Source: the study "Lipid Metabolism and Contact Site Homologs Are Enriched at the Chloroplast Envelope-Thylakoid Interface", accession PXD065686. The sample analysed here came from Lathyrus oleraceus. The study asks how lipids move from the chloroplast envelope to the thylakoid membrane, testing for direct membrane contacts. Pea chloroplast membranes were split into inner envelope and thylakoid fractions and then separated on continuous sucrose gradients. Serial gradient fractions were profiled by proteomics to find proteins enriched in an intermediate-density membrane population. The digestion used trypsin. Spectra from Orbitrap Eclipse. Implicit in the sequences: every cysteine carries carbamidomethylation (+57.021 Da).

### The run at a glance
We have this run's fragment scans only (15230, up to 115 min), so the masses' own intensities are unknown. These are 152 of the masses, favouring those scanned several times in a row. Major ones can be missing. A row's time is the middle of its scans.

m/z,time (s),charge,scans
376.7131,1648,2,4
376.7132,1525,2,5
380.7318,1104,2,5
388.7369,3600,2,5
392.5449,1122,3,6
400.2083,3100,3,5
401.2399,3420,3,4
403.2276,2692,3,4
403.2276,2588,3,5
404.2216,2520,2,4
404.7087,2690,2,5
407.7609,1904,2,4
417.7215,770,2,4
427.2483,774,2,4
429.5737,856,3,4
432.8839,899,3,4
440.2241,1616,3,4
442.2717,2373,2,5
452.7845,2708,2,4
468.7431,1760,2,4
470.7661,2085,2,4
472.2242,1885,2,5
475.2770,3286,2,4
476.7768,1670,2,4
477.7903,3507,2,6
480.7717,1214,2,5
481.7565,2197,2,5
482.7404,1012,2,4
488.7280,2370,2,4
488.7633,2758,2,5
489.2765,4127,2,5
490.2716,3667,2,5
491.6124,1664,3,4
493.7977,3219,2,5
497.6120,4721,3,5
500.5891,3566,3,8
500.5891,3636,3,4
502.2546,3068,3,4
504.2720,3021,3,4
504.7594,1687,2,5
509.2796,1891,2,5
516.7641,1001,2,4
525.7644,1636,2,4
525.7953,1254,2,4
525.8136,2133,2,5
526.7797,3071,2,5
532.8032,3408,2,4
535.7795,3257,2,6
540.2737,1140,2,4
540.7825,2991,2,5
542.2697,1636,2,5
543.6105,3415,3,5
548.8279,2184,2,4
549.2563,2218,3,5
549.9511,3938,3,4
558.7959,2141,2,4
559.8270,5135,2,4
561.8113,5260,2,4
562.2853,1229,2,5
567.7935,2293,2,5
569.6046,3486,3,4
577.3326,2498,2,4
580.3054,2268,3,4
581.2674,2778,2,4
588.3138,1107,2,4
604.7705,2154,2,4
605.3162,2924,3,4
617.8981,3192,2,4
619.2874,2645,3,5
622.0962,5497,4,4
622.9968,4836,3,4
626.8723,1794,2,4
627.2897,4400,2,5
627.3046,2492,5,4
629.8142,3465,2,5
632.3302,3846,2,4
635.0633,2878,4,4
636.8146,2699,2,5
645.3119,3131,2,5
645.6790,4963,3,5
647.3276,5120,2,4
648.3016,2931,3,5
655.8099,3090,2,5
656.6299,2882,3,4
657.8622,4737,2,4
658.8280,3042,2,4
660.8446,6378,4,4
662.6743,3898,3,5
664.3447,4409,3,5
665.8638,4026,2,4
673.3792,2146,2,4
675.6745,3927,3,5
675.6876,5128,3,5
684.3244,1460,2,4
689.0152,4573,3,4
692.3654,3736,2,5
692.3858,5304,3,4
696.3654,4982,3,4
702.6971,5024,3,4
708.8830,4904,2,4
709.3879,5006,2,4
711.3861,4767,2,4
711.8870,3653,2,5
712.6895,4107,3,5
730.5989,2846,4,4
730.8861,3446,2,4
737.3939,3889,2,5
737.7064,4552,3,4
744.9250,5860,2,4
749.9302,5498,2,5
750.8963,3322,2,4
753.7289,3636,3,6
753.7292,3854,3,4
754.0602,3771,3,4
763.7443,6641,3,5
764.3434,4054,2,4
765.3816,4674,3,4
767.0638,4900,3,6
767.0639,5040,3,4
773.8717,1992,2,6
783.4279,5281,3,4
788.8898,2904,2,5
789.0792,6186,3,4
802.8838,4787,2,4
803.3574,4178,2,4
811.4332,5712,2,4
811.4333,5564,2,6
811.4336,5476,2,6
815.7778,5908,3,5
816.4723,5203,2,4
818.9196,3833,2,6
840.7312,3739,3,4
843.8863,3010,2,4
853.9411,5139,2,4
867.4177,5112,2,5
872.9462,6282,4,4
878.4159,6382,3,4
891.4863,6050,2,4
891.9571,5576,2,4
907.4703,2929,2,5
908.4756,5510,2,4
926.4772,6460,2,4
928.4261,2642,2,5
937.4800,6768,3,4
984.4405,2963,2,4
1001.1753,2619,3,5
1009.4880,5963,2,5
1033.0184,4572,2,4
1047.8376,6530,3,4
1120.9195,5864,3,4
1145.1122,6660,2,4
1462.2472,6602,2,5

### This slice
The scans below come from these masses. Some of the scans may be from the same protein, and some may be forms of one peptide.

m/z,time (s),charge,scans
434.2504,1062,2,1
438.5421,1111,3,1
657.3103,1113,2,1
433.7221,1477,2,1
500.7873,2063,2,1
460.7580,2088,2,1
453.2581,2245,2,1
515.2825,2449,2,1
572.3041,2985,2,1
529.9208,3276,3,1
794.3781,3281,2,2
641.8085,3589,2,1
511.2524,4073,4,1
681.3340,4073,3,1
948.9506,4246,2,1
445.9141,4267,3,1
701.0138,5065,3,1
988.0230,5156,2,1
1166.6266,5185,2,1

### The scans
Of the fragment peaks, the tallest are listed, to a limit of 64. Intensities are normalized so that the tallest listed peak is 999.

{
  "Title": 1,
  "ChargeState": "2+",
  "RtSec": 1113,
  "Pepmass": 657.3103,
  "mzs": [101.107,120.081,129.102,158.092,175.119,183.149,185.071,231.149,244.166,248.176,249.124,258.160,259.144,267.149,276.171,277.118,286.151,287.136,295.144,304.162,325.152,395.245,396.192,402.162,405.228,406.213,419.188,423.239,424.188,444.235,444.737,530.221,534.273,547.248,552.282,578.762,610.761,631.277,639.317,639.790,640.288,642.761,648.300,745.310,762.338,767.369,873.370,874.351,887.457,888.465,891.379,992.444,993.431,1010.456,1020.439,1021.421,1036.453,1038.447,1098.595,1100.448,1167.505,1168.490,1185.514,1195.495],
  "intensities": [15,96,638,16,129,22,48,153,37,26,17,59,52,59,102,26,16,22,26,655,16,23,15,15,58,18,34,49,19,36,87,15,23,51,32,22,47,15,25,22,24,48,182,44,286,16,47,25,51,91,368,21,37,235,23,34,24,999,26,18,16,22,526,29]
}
Best hit: KFFENTQDER
Confidence: firm, 99%
Lower-ranked matches: none found
From: Uncharacterized protein (KIW84_035357, A0A9D5B5W8)
Peaks accounted for:
* 175.119 = y1 +R
* 304.162 = y2 +E
* 419.188 = y3 +D
* 547.248 = y4 +Q
* 648.300 = y5 +T
* 762.338 = y6 +N
* 891.379 = y7 +E
* 1038.447 = y8 +F
* 1185.514 = y9 +F
* 276.171 = b2 +KF
* 423.239 = b3 +F
* 552.282 = b4 +E
* 767.369 = b6 +NT
* 1010.456 = b8 +QD
* 158.092 = y1-NH3
* 286.151 = y2-H2O
* 287.136 = y2-NH3
* 402.162 = y3-NH3
* 530.221 = y4-NH3
* 745.310 = y6-NH3
* 873.370 = y7-H2O
* 874.351 = y7-NH3
* 1020.439 = y8-H2O
* 1021.421 = y8-NH3
* 1167.505 = y9-H2O
* 1168.490 = y9-NH3
* 258.160 = b2-H2O
* 259.144 = b2-NH3
* 405.228 = b3-H2O
* 406.213 = b3-NH3
* 534.273 = b4-H2O
* 325.152 = b5-NH3++
* 992.444 = b8-H2O
* 993.431 = b8-NH3
* 101.107 = a1
* 248.176 = a2
* 395.245 = a3
* 249.124 = int(FE-CO)
* 267.149 = int(FF-CO)
* 277.118 = int(FE)
* 295.144 = int(FF)
* 424.188 = int(FFE)
* 120.081 = imm F

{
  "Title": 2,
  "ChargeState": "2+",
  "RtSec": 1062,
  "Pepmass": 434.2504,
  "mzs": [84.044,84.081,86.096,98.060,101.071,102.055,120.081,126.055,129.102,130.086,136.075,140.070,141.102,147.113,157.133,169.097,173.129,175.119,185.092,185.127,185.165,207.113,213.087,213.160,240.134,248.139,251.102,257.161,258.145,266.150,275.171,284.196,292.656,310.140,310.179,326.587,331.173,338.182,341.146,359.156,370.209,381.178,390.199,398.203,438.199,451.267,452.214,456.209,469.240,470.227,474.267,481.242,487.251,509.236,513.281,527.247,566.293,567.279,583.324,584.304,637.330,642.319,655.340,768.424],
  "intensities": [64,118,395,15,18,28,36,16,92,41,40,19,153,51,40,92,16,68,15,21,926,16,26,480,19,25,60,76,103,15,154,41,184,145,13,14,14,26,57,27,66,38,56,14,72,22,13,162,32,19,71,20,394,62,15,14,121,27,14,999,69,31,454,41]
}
Best hit: VLAPPN[+0.9840]QK
Confidence: firm, 99%
Lower-ranked matches: none found
From: PsbP C-terminal domain-containing protein (KIW84_035609, A0A9D4Y203)
Peaks accounted for:
* 147.113 = y1 +K
* 275.171 = y2 +Q
* 390.199 = y3 +N[+0.9840]
* 487.251 = y4 +P
* 584.304 = y5 +P
* 292.656 = y5++
* 655.340 = y6 +A
* 768.424 = y7 +L
* 213.160 = b2 +VL
* 284.196 = b3 +A
* 129.102 = y1-H2O
* 130.086 = y1-NH3
* 257.161 = y2-H2O
* 258.145 = y2-NH3
* 469.240 = y4-H2O
* 470.227 = y4-NH3
* 567.279 = y5-NH3
* 185.165 = a2
* 141.102 = int(AP-CO)
* 157.133 = int(LA-CO)
* 169.097 = int(AP)
* 185.092 = int(PN[+0.9840]-CO)
* 185.127 = int(LA)
* 213.087 = int(PN[+0.9840])
* 266.150 = int(APP)
* 310.140 = int(PPN[+0.9840])
* 341.146 = int(PN[+0.9840]Q)
* 381.178 = int(APPN[+0.9840])
* 438.199 = int(PPN[+0.9840]Q)
* 84.044 = imm Q-NH3
* 84.081 = imm K-NH3
* 86.096 = imm L/I
* 101.071 = imm Q

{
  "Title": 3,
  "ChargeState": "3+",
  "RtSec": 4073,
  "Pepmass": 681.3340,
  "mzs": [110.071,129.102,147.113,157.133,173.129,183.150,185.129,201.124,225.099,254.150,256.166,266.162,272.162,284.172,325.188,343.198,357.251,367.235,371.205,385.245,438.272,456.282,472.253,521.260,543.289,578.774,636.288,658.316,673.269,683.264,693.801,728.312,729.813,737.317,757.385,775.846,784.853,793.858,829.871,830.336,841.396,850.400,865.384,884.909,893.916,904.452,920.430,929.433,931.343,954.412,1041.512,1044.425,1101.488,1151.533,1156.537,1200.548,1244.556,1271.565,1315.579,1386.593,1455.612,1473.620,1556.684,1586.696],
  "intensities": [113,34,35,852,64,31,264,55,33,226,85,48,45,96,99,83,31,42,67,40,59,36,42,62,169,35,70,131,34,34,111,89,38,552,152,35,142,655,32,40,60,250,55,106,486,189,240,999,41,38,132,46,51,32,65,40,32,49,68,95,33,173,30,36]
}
Best hit: AIASLLSDDDHFVDATSHK
Confidence: firm, 99%
Lower-ranked matches: none found
From: Uncharacterized protein (KIW84_053031, A0A9D5AG35)
Peaks accounted for:
* 147.113 = y1 +K
* 284.172 = y2 +H
* 371.205 = y3 +S
* 472.253 = y4 +T
* 543.289 = y5 +A
* 658.316 = y6 +D
* 757.385 = y7 +V
* 904.452 = y8 +F
* 1041.512 = y9 +H
* 521.260 = y9++
* 1156.537 = y10 +D
* 578.774 = y10++
* 1271.565 = y11 +D
* 636.288 = y11++
* 1386.593 = y12 +D
* 693.801 = y12++
* 1473.620 = y13 +S
* 737.317 = y13++
* 1586.696 = y14 +L
* 793.858 = y14++
* 850.400 = y15++ +L
* 893.916 = y16++ +S
* 929.433 = y17++ +A
* 185.129 = b2 +AI
* 256.166 = b3 +A
* 343.198 = b4 +S
* 456.282 = b5 +L
* 129.102 = y1-H2O
* 266.162 = y2-H2O
* 1455.612 = y13-H2O
* 728.312 = y13-H2O++
* 784.853 = y14-H2O++
* 841.396 = y15-H2O++
* 884.909 = y16-H2O++
* 920.430 = y17-H2O++
* 325.188 = b4-H2O
* 438.272 = b5-H2O
* 157.133 = a2
* 173.129 = int(SL-CO)
* 201.124 = int(SL)
* 225.099 = int(SH)
* 254.150 = int(IAS-H2O)
* 272.162 = int(IAS)
* 385.245 = int(IASL)
* 110.071 = imm H

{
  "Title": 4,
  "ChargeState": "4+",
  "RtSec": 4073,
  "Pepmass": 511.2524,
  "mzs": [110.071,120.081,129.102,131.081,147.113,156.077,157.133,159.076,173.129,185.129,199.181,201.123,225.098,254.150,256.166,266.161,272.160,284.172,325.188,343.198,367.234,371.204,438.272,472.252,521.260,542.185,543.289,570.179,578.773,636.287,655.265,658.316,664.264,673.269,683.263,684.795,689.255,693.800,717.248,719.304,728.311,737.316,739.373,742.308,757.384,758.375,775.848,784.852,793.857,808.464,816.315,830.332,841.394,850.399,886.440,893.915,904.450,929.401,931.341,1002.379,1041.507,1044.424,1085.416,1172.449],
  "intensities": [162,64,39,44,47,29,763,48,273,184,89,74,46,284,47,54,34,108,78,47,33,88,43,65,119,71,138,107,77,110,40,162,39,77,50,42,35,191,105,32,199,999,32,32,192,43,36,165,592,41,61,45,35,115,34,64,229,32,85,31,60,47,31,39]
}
The same neutral mass as scan 3, at another charge and at about the same time. The peaks in common include scan 3's y9++, y10++, y11++, y12++, y13++, y14++, y15++ and y16++.
Best hit: AIASLLSDDDHFVDATSHK
Confidence: firm, 99%
Lower-ranked matches: none found
From: Uncharacterized protein (KIW84_053031, A0A9D5AG35)
Peaks accounted for:
* 147.113 = y1 +K
* 284.172 = y2 +H
* 371.204 = y3 +S
* 472.252 = y4 +T
* 543.289 = y5 +A
* 658.316 = y6 +D
* 757.384 = y7 +V
* 904.450 = y8 +F
* 1041.507 = y9 +H
* 521.260 = y9++
* 578.773 = y10++ +D
* 636.287 = y11++ +D
* 693.800 = y12++ +D
* 737.316 = y13++ +S
* 793.857 = y14++ +L
* 850.399 = y15++ +L
* 893.915 = y16++ +S
* 185.129 = b2 +AI
* 256.166 = b3 +A
* 343.198 = b4 +S
* 129.102 = y1-H2O
* 266.161 = y2-H2O
* 739.373 = y7-H2O
* 684.795 = y12-H2O++
* 728.311 = y13-H2O++
* 784.852 = y14-H2O++
* 841.394 = y15-H2O++
* 325.188 = b4-H2O
* 438.272 = b5-H2O
* 157.133 = a2
* 131.081 = int(AS-CO)
* 159.076 = int(AS)
* 173.129 = int(SL-CO)
* 201.123 = int(SL)
* 225.098 = int(SH)
* 254.150 = int(IAS-H2O)
* 272.160 = int(IAS)
* 110.071 = imm H
* 120.081 = imm F

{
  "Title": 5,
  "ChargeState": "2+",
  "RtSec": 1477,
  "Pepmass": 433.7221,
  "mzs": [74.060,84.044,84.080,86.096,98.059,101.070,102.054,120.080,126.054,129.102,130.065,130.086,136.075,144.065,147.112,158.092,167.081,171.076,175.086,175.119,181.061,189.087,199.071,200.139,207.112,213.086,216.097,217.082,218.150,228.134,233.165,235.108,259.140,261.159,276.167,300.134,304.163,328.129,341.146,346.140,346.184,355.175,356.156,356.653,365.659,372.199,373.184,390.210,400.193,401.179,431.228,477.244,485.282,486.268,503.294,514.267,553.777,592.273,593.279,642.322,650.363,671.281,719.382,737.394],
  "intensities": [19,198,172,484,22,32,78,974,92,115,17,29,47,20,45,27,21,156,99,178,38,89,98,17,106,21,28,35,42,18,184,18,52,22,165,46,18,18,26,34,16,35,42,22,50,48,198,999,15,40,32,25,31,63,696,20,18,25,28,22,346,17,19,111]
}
Best hit: ESFINTR
Confidence: firm, 99%
Lower-ranked matches: none found
From: Glutathione S-transferase dhar3 (KIW84_053562, A0A9D4WTA4)
Peaks accounted for:
* 175.119 = y1 +R
* 276.167 = y2 +T
* 390.210 = y3 +N
* 503.294 = y4 +I
* 650.363 = y5 +F
* 737.394 = y6 +S
* 217.082 = b2 +ES
* 158.092 = y1-NH3
* 259.140 = y2-NH3
* 372.199 = y3-H2O
* 373.184 = y3-NH3
* 485.282 = y4-H2O
* 486.268 = y4-NH3
* 719.382 = y6-H2O
* 199.071 = b2-H2O
* 346.140 = b3-H2O
* 102.054 = a1
* 189.087 = a2
* 200.139 = int(IN-CO)
* 207.112 = int(SF-CO)
* 216.097 = int(NT)
* 228.134 = int(IN)
* 233.165 = int(FI-CO)
* 235.108 = int(SF)
* 261.159 = int(FI)
* 74.060 = imm T
* 84.044 = imm E-H2O
* 86.096 = imm L/I
* 120.080 = imm F

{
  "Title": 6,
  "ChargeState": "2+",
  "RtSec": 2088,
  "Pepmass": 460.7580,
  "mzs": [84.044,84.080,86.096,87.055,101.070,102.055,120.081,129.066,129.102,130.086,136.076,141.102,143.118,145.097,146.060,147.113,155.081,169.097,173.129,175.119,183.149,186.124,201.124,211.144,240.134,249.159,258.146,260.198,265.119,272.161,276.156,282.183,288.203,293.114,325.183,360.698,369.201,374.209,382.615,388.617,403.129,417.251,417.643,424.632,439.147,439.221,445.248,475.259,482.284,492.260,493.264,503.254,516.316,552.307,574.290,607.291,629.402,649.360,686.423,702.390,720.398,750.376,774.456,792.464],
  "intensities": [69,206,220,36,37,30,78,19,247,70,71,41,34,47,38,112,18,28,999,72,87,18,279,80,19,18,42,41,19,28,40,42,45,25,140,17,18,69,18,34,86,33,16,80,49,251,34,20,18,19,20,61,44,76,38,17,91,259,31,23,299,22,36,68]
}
Best hit: SLAPIYEK
Confidence: firm, 99%
Lower-ranked matches: none found
From: protein disulfide-isomerase (KIW84_064444, A0A9D4WBQ9)
Peaks accounted for:
* 147.113 = y1 +K
* 276.156 = y2 +E
* 439.221 = y3 +Y
* 552.307 = y4 +I
* 649.360 = y5 +P
* 325.183 = y5++
* 720.398 = y6 +A
* 360.698 = y6++
* 201.124 = b2 +SL
* 272.161 = b3 +A
* 129.102 = y1-H2O
* 130.086 = y1-NH3
* 258.146 = y2-H2O
* 702.390 = y6-H2O
* 173.129 = a2
* 141.102 = int(AP-CO)
* 169.097 = int(AP)
* 183.149 = int(PI-CO)
* 211.144 = int(PI)
* 265.119 = int(YE-CO)
* 282.183 = int(LAP)
* 293.114 = int(YE)
* 374.209 = int(PIY)
* 445.248 = int(APIY)
* 503.254 = int(PIYE)
* 84.044 = imm E-H2O
* 84.080 = imm K-NH3
* 86.096 = imm L/I
* 102.055 = imm E
* 136.076 = imm Y

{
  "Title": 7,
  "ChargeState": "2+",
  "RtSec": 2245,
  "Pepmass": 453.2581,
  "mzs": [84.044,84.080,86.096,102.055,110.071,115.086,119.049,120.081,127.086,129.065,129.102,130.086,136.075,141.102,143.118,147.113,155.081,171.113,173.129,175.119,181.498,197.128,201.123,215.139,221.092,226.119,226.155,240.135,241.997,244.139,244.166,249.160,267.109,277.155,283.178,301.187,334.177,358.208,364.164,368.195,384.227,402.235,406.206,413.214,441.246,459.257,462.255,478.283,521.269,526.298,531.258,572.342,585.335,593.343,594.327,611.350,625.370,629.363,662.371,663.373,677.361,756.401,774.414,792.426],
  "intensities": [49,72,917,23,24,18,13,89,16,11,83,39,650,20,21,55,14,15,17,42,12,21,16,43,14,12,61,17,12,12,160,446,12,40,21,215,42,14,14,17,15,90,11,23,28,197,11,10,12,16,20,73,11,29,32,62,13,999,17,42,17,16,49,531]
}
Best hit: IYGLGTGPK
Confidence: firm, 99%
Lower-ranked matches: none found
From: Uncharacterized protein (KIW84_033593, A0A9D4XYY3)
Peaks accounted for:
* 147.113 = y1 +K
* 244.166 = y2 +P
* 301.187 = y3 +G
* 402.235 = y4 +T
* 459.257 = y5 +G
* 572.342 = y6 +L
* 629.363 = y7 +G
* 792.426 = y8 +Y
* 277.155 = b2 +IY
* 334.177 = b3 +G
* 129.102 = y1-H2O
* 130.086 = y1-NH3
* 226.155 = y2-H2O
* 283.178 = y3-H2O
* 384.227 = y4-H2O
* 441.246 = y5-H2O
* 611.350 = y7-H2O
* 774.414 = y8-H2O
* 249.160 = a2
* 127.086 = int(GP-CO)
* 143.118 = int(GL-CO)
* 155.081 = int(GP)
* 171.113 = int(GL)
* 221.092 = int(YG)
* 84.080 = imm K-NH3
* 86.096 = imm L/I
* 136.075 = imm Y

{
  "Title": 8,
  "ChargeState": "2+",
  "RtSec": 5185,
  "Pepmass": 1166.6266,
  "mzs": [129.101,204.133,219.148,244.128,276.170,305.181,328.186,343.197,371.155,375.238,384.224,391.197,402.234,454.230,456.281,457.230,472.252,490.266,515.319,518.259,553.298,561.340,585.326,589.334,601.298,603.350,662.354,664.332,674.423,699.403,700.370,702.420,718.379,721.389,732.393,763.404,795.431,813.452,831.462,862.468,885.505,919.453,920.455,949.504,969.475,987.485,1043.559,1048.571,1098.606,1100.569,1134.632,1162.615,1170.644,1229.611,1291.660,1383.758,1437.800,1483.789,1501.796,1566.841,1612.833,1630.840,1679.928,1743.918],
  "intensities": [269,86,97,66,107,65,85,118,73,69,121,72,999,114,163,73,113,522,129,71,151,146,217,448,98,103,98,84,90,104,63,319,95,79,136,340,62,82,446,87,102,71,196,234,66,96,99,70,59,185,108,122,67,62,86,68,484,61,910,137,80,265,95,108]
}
Best hit: VFKDVIEPLENVSVTM[+15.9949]IPTGK
Confidence: firm, 99%
Lower-ranked matches: none found
From: PsbP C-terminal domain-containing protein (KIW84_035609, A0A9D4Y203)
Peaks accounted for:
* 204.133 = y2 +GK
* 305.181 = y3 +T
* 402.234 = y4 +P
* 515.319 = y5 +I
* 662.354 = y6 +M[+15.9949]
* 763.404 = y7 +T
* 862.468 = y8 +V
* 949.504 = y9 +S
* 1048.571 = y10 +V
* 1162.615 = y11 +N
* 1291.660 = y12 +E
* 1501.796 = y14 +PL
* 1630.840 = y15 +E
* 1743.918 = y16 +I
* 1043.559 = y19++ +KDV
* 375.238 = b3 +VFK
* 490.266 = b4 +D
* 589.334 = b5 +V
* 702.420 = b6 +I
* 831.462 = b7 +E
* 1170.644 = b10 +PLE
* 1383.758 = b12 +NV
* 129.101 = y1-H2O
* 384.224 = y4-H2O
* 699.403 = y7-CH4SO
* 885.505 = y9-CH4SO
* 1437.800 = y14-CH4SO
* 1483.789 = y14-H2O
* 1566.841 = y15-CH4SO
* 1612.833 = y15-H2O
* 1679.928 = y16-CH4SO
* 472.252 = b4-H2O
* 813.452 = b7-H2O
* 219.148 = a2
* 561.340 = a5
* 674.423 = a6
* 1134.632 = precursor-CH4SO++
* 244.128 = int(KD)
* 276.170 = int(FK)
* 328.186 = int(DVI)
* 343.197 = int(KDV)
* 391.197 = int(FKD)
* 454.230 = int(PLEN)
* 456.281 = int(KDVI)
* 457.230 = int(DVIE)
* 553.298 = int(PLENV)

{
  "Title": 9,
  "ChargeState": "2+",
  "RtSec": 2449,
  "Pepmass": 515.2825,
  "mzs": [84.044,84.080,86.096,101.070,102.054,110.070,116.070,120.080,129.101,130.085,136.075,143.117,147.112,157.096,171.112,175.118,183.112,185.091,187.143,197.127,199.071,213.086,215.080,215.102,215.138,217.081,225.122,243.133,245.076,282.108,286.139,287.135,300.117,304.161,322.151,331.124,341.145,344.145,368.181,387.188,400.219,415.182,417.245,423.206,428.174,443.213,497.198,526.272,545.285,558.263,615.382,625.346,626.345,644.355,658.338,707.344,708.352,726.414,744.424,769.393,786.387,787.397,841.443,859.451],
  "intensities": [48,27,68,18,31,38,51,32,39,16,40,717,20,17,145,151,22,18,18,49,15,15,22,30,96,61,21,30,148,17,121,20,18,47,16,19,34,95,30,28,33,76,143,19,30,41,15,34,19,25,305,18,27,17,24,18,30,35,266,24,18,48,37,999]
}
Best hit: AVDEVVLER
Confidence: firm, 99%
Lower-ranked matches: none found
From: Uncharacterized protein (KIW84_064008, A0A9D4WBJ9)
Peaks accounted for:
* 175.118 = y1 +R
* 304.161 = y2 +E
* 417.245 = y3 +L
* 615.382 = y5 +VV
* 744.424 = y6 +E
* 859.451 = y7 +D
* 171.112 = b2 +AV
* 286.139 = b3 +D
* 415.182 = b4 +E
* 287.135 = y2-NH3
* 400.219 = y3-NH3
* 841.443 = y7-H2O
* 143.117 = a2
* 387.188 = a4
* 215.102 = int(VD)
* 215.138 = int(LE-CO)
* 217.081 = int(DE-CO)
* 225.122 = int(LE-H2O)
* 243.133 = int(LE)
* 245.076 = int(DE)
* 344.145 = int(VDE)
* 443.213 = int(VDEV)
* 84.044 = imm E-H2O
* 86.096 = imm L/I
* 102.054 = imm E

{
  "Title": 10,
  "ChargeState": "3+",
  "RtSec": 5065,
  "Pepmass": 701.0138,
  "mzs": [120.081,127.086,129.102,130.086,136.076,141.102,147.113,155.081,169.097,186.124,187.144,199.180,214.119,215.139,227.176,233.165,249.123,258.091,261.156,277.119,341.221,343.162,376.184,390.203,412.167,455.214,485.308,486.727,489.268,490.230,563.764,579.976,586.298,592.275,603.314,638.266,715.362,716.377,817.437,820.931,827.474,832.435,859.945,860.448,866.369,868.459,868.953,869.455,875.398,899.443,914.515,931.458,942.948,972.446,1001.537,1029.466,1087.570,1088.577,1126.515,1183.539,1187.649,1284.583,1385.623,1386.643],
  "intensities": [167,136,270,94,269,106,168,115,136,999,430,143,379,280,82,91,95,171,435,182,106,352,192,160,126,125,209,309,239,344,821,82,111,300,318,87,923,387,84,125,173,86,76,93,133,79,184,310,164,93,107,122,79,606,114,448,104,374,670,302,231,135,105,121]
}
Best hit: NVEFLITTGPGPCPELDNK
Confidence: firm, 99%
Lower-ranked matches: none found
From: Cytochrome P450 monooxygenase 28 (KIW84_010534, A0A9D4YPN0)
Peaks accounted for:
* 147.113 = y1 +K
* 261.156 = y2 +N
* 376.184 = y3 +D
* 489.268 = y4 +L
* 715.362 = y6 +PE
* 875.398 = y7 +C
* 972.446 = y8 +P
* 486.727 = y8++
* 1029.466 = y9 +G
* 1126.515 = y10 +P
* 563.764 = y10++
* 1183.539 = y11 +G
* 592.275 = y11++
* 1284.583 = y12 +T
* 214.119 = b2 +NV
* 343.162 = b3 +E
* 490.230 = b4 +F
* 603.314 = b5 +L
* 817.437 = b7 +IT
* 129.102 = y1-H2O
* 130.086 = y1-NH3
* 186.124 = a2
* 127.086 = int(GP-CO)
* 155.081 = int(GP)
* 187.144 = int(IT-CO)
* 199.180 = int(LI-CO)
* 215.139 = int(IT)
* 227.176 = int(LI)
* 249.123 = int(EF-CO)
* 258.091 = int(PC)
* 277.119 = int(EF)
* 390.203 = int(EFL)
* 412.167 = int(PGPC)
* 455.214 = int(PELD)
* 120.081 = imm F

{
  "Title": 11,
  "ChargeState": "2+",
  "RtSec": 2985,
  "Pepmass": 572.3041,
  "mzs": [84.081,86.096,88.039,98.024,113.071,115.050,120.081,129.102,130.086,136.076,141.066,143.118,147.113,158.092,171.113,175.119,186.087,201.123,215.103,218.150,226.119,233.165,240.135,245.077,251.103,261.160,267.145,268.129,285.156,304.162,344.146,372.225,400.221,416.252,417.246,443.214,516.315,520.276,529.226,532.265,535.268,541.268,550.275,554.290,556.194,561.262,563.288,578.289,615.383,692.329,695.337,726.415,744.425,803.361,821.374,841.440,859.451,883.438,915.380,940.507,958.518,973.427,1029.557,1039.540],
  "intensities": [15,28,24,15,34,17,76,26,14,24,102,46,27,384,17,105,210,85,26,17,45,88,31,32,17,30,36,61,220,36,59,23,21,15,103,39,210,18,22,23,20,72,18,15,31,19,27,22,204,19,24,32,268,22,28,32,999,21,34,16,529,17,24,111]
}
Relative to scan 9, the neutral mass is about 114.04 Da heavier. The peaks in common include scan 9's y1, y2, y3, y5, y6 and y7. Moved by the same mass: scan 9's b2 to 285.156 (b3 here), b4 to 529.226 (b5 here).
Best hit: NAVDEVVLER
Confidence: firm, 99%
Lower-ranked matches: none found
From: Uncharacterized protein (KIW84_064008, A0A9D4WBJ9)
Peaks accounted for:
* 175.119 = y1 +R
* 304.162 = y2 +E
* 417.246 = y3 +L
* 516.315 = y4 +V
* 615.383 = y5 +V
* 744.425 = y6 +E
* 859.451 = y7 +D
* 958.518 = y8 +V
* 1029.557 = y9 +A
* 186.087 = b2 +NA
* 285.156 = b3 +V
* 529.226 = b5 +DE
* 400.221 = y3-NH3
* 726.415 = y6-H2O
* 841.440 = y7-H2O
* 940.507 = y8-H2O
* 267.145 = b3-H2O
* 268.129 = b3-NH3
* 158.092 = a2
* 143.118 = int(AV-CO)
* 171.113 = int(AV)
* 215.103 = int(VD)
* 245.077 = int(DE)
* 344.146 = int(VDE)
* 443.214 = int(VDEV)
* 86.096 = imm L/I
* 88.039 = imm D

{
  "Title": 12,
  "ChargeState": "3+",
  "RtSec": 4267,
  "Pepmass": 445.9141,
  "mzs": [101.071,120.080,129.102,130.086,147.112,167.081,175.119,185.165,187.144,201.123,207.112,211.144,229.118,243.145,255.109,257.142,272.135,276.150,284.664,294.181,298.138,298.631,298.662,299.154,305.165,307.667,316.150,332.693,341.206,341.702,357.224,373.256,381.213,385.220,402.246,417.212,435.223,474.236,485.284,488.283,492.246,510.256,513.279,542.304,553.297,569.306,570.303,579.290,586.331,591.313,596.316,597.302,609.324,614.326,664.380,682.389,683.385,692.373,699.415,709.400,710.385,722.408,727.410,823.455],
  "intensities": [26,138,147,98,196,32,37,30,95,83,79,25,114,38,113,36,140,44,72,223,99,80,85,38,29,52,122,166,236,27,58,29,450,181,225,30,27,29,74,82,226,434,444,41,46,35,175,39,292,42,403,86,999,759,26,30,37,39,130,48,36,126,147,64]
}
Best hit: DRLQTIVESFK
Confidence: firm, 99%
Lower-ranked matches: none found
From: PsbP C-terminal domain-containing protein (KIW84_035609, A0A9D4Y203)
Peaks accounted for:
* 147.112 = y1 +K
* 294.181 = y2 +F
* 381.213 = y3 +S
* 510.256 = y4 +E
* 609.324 = y5 +V
* 305.165 = y5++
* 722.408 = y6 +I
* 823.455 = y7 +T
* 272.135 = b2 +DR
* 385.220 = b3 +L
* 513.279 = b4 +Q
* 257.142 = b4++
* 614.326 = b5 +T
* 307.667 = b5++
* 727.410 = b6 +I
* 129.102 = y1-H2O
* 130.086 = y1-NH3
* 492.246 = y4-H2O
* 591.313 = y5-H2O
* 255.109 = b2-NH3
* 596.316 = b5-H2O
* 597.302 = b5-NH3
* 298.662 = b5-H2O++
* 299.154 = b5-NH3++
* 709.400 = b6-H2O
* 710.385 = b6-NH3
* 357.224 = a3
* 485.284 = a4
* 586.331 = a5
* 699.415 = a6
* 201.123 = int(VE-CO)
* 229.118 = int(VE)
* 298.138 = int(VES-H2O)
* 316.150 = int(VES)
* 101.071 = imm Q
* 120.080 = imm F

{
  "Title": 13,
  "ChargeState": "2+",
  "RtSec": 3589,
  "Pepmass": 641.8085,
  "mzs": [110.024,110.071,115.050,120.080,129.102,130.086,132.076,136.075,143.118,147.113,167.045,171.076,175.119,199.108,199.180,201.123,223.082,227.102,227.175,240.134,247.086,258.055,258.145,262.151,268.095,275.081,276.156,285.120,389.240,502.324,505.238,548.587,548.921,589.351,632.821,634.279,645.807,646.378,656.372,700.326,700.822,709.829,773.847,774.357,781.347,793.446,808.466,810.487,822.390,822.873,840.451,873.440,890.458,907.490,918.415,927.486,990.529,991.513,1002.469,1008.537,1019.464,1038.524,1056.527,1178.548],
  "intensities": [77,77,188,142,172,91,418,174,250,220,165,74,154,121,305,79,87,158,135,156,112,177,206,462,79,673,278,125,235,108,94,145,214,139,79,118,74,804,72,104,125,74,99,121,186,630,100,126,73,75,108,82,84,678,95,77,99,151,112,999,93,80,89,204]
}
Best hit: NCTNFGSLLEK
Confidence: firm, 99%
Lower-ranked matches: none found
From: Uncharacterized protein (KIW84_045338, A0A9D4XKH6)
Peaks accounted for:
* 147.113 = y1 +K
* 276.156 = y2 +E
* 389.240 = y3 +L
* 502.324 = y4 +L
* 589.351 = y5 +S
* 646.378 = y6 +G
* 793.446 = y7 +F
* 907.490 = y8 +N
* 1008.537 = y9 +T
* 275.081 = b2 +NC
* 129.102 = y1-H2O
* 130.086 = y1-NH3
* 258.145 = y2-H2O
* 890.458 = y8-NH3
* 990.529 = y9-H2O
* 991.513 = y9-NH3
* 258.055 = b2-NH3
* 247.086 = a2
* 199.180 = int(LL-CO)
* 201.123 = int(SL)
* 227.175 = int(LL)
* 120.080 = imm F

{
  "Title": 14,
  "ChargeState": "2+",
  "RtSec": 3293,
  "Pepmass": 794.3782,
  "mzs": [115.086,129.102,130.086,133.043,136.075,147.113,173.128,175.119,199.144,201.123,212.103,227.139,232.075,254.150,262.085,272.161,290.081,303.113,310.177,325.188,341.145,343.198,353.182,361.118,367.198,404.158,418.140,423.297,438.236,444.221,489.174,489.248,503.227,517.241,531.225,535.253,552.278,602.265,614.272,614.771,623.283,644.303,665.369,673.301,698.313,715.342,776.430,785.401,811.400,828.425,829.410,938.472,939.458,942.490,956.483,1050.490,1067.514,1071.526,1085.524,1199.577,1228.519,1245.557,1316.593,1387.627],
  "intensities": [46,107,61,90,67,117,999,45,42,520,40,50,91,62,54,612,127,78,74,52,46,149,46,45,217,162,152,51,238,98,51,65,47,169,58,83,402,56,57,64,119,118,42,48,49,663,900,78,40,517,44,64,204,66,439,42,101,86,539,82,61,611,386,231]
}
Best hit: SLAACEQLYNAGYK
Confidence: firm, 99%
Lower-ranked matches: none found
From: Rhodanese-like domain-containing protein 11 (KIW84_053472, A0A9D4WSS5)
Peaks accounted for:
* 147.113 = y1 +K
* 310.177 = y2 +Y
* 367.198 = y3 +G
* 438.236 = y4 +A
* 552.278 = y5 +N
* 715.342 = y6 +Y
* 828.425 = y7 +L
* 956.483 = y8 +Q
* 1085.524 = y9 +E
* 1245.557 = y10 +C
* 623.283 = y10++
* 1316.593 = y11 +A
* 1387.627 = y12 +A
* 201.123 = b2 +SL
* 272.161 = b3 +A
* 343.198 = b4 +A
* 503.227 = b5 +C
* 129.102 = y1-H2O
* 130.086 = y1-NH3
* 535.253 = y5-NH3
* 698.313 = y6-NH3
* 811.400 = y7-NH3
* 939.458 = y8-NH3
* 1067.514 = y9-H2O
* 1228.519 = y10-NH3
* 614.771 = y10-NH3++
* 254.150 = b3-H2O
* 325.188 = b4-H2O
* 173.128 = a2
* 232.075 = int(AC)
* 262.085 = int(CE-CO)
* 290.081 = int(CE)
* 303.113 = int(AAC)
* 361.118 = int(ACE)
* 418.140 = int(CEQ)
* 489.174 = int(ACEQ)
* 531.225 = int(CEQL)
* 133.043 = imm C(cam)
* 136.075 = imm Y

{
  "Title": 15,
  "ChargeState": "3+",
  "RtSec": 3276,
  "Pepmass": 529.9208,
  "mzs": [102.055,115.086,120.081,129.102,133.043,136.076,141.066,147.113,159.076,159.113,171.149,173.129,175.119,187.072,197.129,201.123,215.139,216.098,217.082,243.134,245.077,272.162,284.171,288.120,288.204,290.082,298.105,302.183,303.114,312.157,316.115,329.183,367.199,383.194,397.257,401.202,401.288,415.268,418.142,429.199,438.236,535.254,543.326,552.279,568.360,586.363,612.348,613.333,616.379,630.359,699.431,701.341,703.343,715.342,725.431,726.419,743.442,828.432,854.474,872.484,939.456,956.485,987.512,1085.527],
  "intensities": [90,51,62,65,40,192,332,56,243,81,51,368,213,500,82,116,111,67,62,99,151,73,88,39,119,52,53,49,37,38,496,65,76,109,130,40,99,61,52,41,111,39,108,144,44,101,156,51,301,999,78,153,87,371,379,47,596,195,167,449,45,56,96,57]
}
The same neutral mass as scan 14, at another charge and at about the same time. Shared peaks include scan 14's y1, y3, y4, y5, y6, y7, y8 and y9.
Best hit: SLAACEQLYNAGYK
Confidence: firm, 99%
Lower-ranked matches: none found
From: Rhodanese-like domain-containing protein 11 (KIW84_053472, A0A9D4WSS5)
Peaks accounted for:
* 147.113 = y1 +K
* 367.199 = y3 +GY
* 438.236 = y4 +A
* 552.279 = y5 +N
* 715.342 = y6 +Y
* 828.432 = y7 +L
* 956.485 = y8 +Q
* 1085.527 = y9 +E
* 201.123 = b2 +SL
* 272.162 = b3 +A
* 129.102 = y1-H2O
* 535.254 = y5-NH3
* 939.456 = y8-NH3
* 173.129 = a2
* 102.055 = imm E
* 133.043 = imm C(cam)
* 136.076 = imm Y

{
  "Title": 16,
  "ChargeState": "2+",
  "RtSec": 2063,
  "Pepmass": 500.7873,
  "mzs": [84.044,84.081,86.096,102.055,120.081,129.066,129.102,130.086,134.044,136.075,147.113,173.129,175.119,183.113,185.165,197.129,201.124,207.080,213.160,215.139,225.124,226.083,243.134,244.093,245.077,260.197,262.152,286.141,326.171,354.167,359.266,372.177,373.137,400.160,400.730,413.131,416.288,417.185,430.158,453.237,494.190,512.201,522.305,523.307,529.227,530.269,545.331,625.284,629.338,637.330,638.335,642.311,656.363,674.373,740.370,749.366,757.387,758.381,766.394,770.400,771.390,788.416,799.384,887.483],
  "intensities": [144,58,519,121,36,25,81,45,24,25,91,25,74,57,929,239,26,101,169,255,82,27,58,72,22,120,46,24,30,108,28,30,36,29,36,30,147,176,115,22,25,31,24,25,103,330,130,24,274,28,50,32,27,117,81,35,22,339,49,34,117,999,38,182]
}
Best hit: LVNEEGVLK
Confidence: firm, 99%
Lower-ranked matches: none found
From: 4a-hydroxytetrahydrobiopterin dehydratase (KIW84_061359, A0A9D4W4U8)
Peaks accounted for:
* 147.113 = y1 +K
* 260.197 = y2 +L
* 359.266 = y3 +V
* 416.288 = y4 +G
* 545.331 = y5 +E
* 674.373 = y6 +E
* 788.416 = y7 +N
* 887.483 = y8 +V
* 213.160 = b2 +LV
* 642.311 = b6
* 129.102 = y1-H2O
* 130.086 = y1-NH3
* 656.363 = y6-H2O
* 770.400 = y7-H2O
* 771.390 = y7-NH3
* 625.284 = b6-NH3
* 185.165 = a2
* 226.083 = int(NE-H2O)
* 244.093 = int(NE)
* 286.141 = int(EGV)
* 373.137 = int(NEE)
* 430.158 = int(NEEG)
* 84.044 = imm E-H2O
* 84.081 = imm K-NH3
* 86.096 = imm L/I
* 102.055 = imm E

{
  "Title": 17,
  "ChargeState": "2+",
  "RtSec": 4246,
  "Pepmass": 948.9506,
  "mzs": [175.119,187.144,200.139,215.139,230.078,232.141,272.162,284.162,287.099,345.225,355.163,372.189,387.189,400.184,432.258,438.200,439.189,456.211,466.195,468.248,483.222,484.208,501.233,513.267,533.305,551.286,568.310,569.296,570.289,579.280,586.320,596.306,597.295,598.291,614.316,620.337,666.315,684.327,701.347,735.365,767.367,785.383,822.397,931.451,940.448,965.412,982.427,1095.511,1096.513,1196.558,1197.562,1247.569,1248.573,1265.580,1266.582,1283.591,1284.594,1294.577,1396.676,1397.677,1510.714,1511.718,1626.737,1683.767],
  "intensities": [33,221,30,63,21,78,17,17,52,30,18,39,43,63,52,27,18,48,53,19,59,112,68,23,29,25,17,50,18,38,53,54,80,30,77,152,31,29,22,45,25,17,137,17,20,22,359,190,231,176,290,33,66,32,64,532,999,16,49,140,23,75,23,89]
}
Best hit: TLGDNISTLCSDSTSLGR
Confidence: firm, 99%
Lower-ranked matches: none found
From: Cytochrome P450 monooxygenase 28 (KIW84_010534, A0A9D4YPN0)
Peaks accounted for:
* 175.119 = y1 +R
* 232.141 = y2 +G
* 345.225 = y3 +L
* 432.258 = y4 +S
* 533.305 = y5 +T
* 620.337 = y6 +S
* 735.365 = y7 +D
* 822.397 = y8 +S
* 982.427 = y9 +C
* 1095.511 = y10 +L
* 1196.558 = y11 +T
* 1283.591 = y12 +S
* 1396.676 = y13 +I
* 1510.714 = y14 +N
* 215.139 = b2 +TL
* 272.162 = b3 +G
* 387.189 = b4 +D
* 501.233 = b5 +N
* 614.316 = b6 +I
* 701.347 = b7 +S
* 1265.580 = y12-H2O
* 483.222 = b5-H2O
* 484.208 = b5-NH3
* 596.306 = b6-H2O
* 684.327 = b7-NH3
* 187.144 = a2
* 586.320 = a6
* 940.448 = precursor-NH3++
* 230.078 = int(DN)
* 287.099 = int(GDN)
* 400.184 = int(LGDN)
* 1096.513 = y10 13C

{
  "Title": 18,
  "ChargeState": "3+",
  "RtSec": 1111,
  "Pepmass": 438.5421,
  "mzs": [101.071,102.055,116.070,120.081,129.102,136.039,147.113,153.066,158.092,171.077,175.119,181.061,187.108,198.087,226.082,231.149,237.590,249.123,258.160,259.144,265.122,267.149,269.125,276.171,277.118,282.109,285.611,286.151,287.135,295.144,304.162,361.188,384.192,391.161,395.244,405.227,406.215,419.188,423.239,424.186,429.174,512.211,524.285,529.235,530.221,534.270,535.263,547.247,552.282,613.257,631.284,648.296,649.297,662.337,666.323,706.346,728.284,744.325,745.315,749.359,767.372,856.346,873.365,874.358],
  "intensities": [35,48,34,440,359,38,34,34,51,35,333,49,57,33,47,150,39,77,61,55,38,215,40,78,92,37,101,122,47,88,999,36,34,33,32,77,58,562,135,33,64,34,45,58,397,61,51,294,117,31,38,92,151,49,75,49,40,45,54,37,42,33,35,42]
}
Same neutral mass as scan 1, at another charge and at about the same time. Recurring here: scan 1's b3, b4, b6, y1, y2, y3, y4 and y5.
Best hit: KFFENTQDER
Confidence: firm, 99%
Lower-ranked matches: none found
From: Uncharacterized protein (KIW84_035357, A0A9D5B5W8)
Peaks accounted for:
* 175.119 = y1 +R
* 304.162 = y2 +E
* 419.188 = y3 +D
* 547.247 = y4 +Q
* 648.296 = y5 +T
* 276.171 = b2 +KF
* 423.239 = b3 +F
* 552.282 = b4 +E
* 666.323 = b5 +N
* 767.372 = b6 +T
* 384.192 = b6++
* 158.092 = y1-NH3
* 286.151 = y2-H2O
* 287.135 = y2-NH3
* 529.235 = y4-H2O
* 530.221 = y4-NH3
* 265.122 = y4-H2O++
* 744.325 = y6-H2O
* 745.315 = y6-NH3
* 873.365 = y7-H2O
* 874.358 = y7-NH3
* 258.160 = b2-H2O
* 259.144 = b2-NH3
* 405.227 = b3-H2O
* 406.215 = b3-NH3
* 534.270 = b4-H2O
* 649.297 = b5-NH3
* 749.359 = b6-H2O
* 395.244 = a3
* 524.285 = a4
* 249.123 = int(FE-CO)
* 267.149 = int(FF-CO)
* 277.118 = int(FE)
* 295.144 = int(FF)
* 391.161 = int(FEN)
* 424.186 = int(FFE)
* 101.071 = imm Q
* 102.055 = imm E
* 120.081 = imm F

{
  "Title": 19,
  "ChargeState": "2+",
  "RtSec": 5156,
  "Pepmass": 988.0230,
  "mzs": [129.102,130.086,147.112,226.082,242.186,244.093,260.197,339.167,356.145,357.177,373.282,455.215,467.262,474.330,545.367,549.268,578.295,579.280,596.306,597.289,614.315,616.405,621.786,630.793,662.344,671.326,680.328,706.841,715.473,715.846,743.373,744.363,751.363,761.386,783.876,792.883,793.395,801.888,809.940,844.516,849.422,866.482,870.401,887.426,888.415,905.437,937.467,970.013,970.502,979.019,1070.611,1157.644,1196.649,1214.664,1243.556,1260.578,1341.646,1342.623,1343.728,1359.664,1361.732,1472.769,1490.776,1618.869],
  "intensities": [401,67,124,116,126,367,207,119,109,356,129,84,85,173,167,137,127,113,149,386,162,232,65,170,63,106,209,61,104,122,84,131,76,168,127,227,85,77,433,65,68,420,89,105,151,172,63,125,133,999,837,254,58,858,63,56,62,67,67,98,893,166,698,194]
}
Best hit: QDIKEFGSPEEVAATLIK
Confidence: firm, 99%
Lower-ranked matches: none found
From: PsbP C-terminal domain-containing protein (KIW84_035609, A0A9D4Y203)
Peaks accounted for:
* 147.112 = y1 +K
* 260.197 = y2 +I
* 373.282 = y3 +L
* 474.330 = y4 +T
* 545.367 = y5 +A
* 616.405 = y6 +A
* 715.473 = y7 +V
* 844.516 = y8 +E
* 1070.611 = y10 +PE
* 1157.644 = y11 +S
* 1214.664 = y12 +G
* 1361.732 = y13 +F
* 1490.776 = y14 +E
* 1618.869 = y15 +K
* 809.940 = y15++
* 866.482 = y16++ +I
* 244.093 = b2 +QD
* 357.177 = b3 +I
* 614.315 = b5 +KE
* 761.386 = b6 +F
* 905.437 = b8 +GS
* 1260.578 = b11 +PEE
* 630.793 = b11++
* 680.328 = b12++ +V
* 715.846 = b13++ +A
* 751.363 = b14++ +A
* 801.888 = b15++ +T
* 129.102 = y1-H2O
* 130.086 = y1-NH3
* 242.186 = y2-H2O
* 1196.649 = y12-H2O
* 1343.728 = y13-H2O
* 1472.769 = y14-H2O
* 226.082 = b2-H2O
* 339.167 = b3-H2O
* 467.262 = b4-H2O
* 596.306 = b5-H2O
* 597.289 = b5-NH3
* 743.373 = b6-H2O
* 744.363 = b6-NH3
* 887.426 = b8-H2O
* 888.415 = b8-NH3
* 1243.556 = b11-NH3
* 621.786 = b11-H2O++
* 1341.646 = b12-H2O
* 1342.623 = b12-NH3
* 671.326 = b12-H2O++
* 706.841 = b13-H2O++
* 792.883 = b15-H2O++
* 849.422 = b16-H2O++
* 979.019 = precursor-H2O++
* 356.145 = int(PEE)
* 455.215 = int(PEEV)

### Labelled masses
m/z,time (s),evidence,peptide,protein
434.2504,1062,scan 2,VLAPPN[+0.9840]QK,PsbP C-terminal domain-containing protein (A0A9D4Y203)
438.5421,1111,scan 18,KFFENTQDER,Uncharacterized protein (A0A9D5B5W8)
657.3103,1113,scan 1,KFFENTQDER,Uncharacterized protein (A0A9D5B5W8)
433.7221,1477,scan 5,ESFINTR,Glutathione S-transferase dhar3 (A0A9D4WTA4)
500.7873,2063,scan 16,LVNEEGVLK,4a-hydroxytetrahydrobiopterin dehydratase (A0A9D4W4U8)
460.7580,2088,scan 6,SLAPIYEK,protein disulfide-isomerase (A0A9D4WBQ9)
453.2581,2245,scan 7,IYGLGTGPK,Uncharacterized protein (A0A9D4XYY3)
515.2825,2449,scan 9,AVDEVVLER,Uncharacterized protein (A0A9D4WBJ9)
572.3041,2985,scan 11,NAVDEVVLER,Uncharacterized protein (A0A9D4WBJ9)
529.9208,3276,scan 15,SLAACEQLYNAGYK,Rhodanese-like domain-containing protein 11 (A0A9D4WSS5)
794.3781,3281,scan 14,SLAACEQLYNAGYK,Rhodanese-like domain-containing protein 11 (A0A9D4WSS5)
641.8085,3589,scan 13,NCTNFGSLLEK,Uncharacterized protein (A0A9D4XKH6)
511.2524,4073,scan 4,AIASLLSDDDHFVDATSHK,Uncharacterized protein (A0A9D5AG35)
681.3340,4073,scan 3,AIASLLSDDDHFVDATSHK,Uncharacterized protein (A0A9D5AG35)
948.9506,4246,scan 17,TLGDNISTLCSDSTSLGR,Cytochrome P450 monooxygenase 28 (A0A9D4YPN0)
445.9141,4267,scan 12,DRLQTIVESFK,PsbP C-terminal domain-containing protein (A0A9D4Y203)
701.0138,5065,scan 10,NVEFLITTGPGPCPELDNK,Cytochrome P450 monooxygenase 28 (A0A9D4YPN0)
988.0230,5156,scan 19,QDIKEFGSPEEVAATLIK,PsbP C-terminal domain-containing protein (A0A9D4Y203)
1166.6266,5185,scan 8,VFKDVIEPLENVSVTM[+15.9949]IPTGK,PsbP C-terminal domain-containing protein (A0A9D4Y203)

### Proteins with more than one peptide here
- Scans 2, 8, 12 and 19: 4 peptides of PsbP C-terminal domain-containing protein (KIW84_035609, A0A9D4Y203). These scans cover residues 118-156, 158-165 and 225-235 of its 239 residues.
- Scans 9 and 11: 2 peptides of Uncharacterized protein (KIW84_064008, A0A9D4WBJ9). These scans cover residues 407-415 and 455-464 of its 686 residues.
- Scans 10 and 17: 2 peptides of Cytochrome P450 monooxygenase 28 (KIW84_010534, A0A9D4YPN0). These scans cover residues 78-95 and 205-223 of its 301 residues.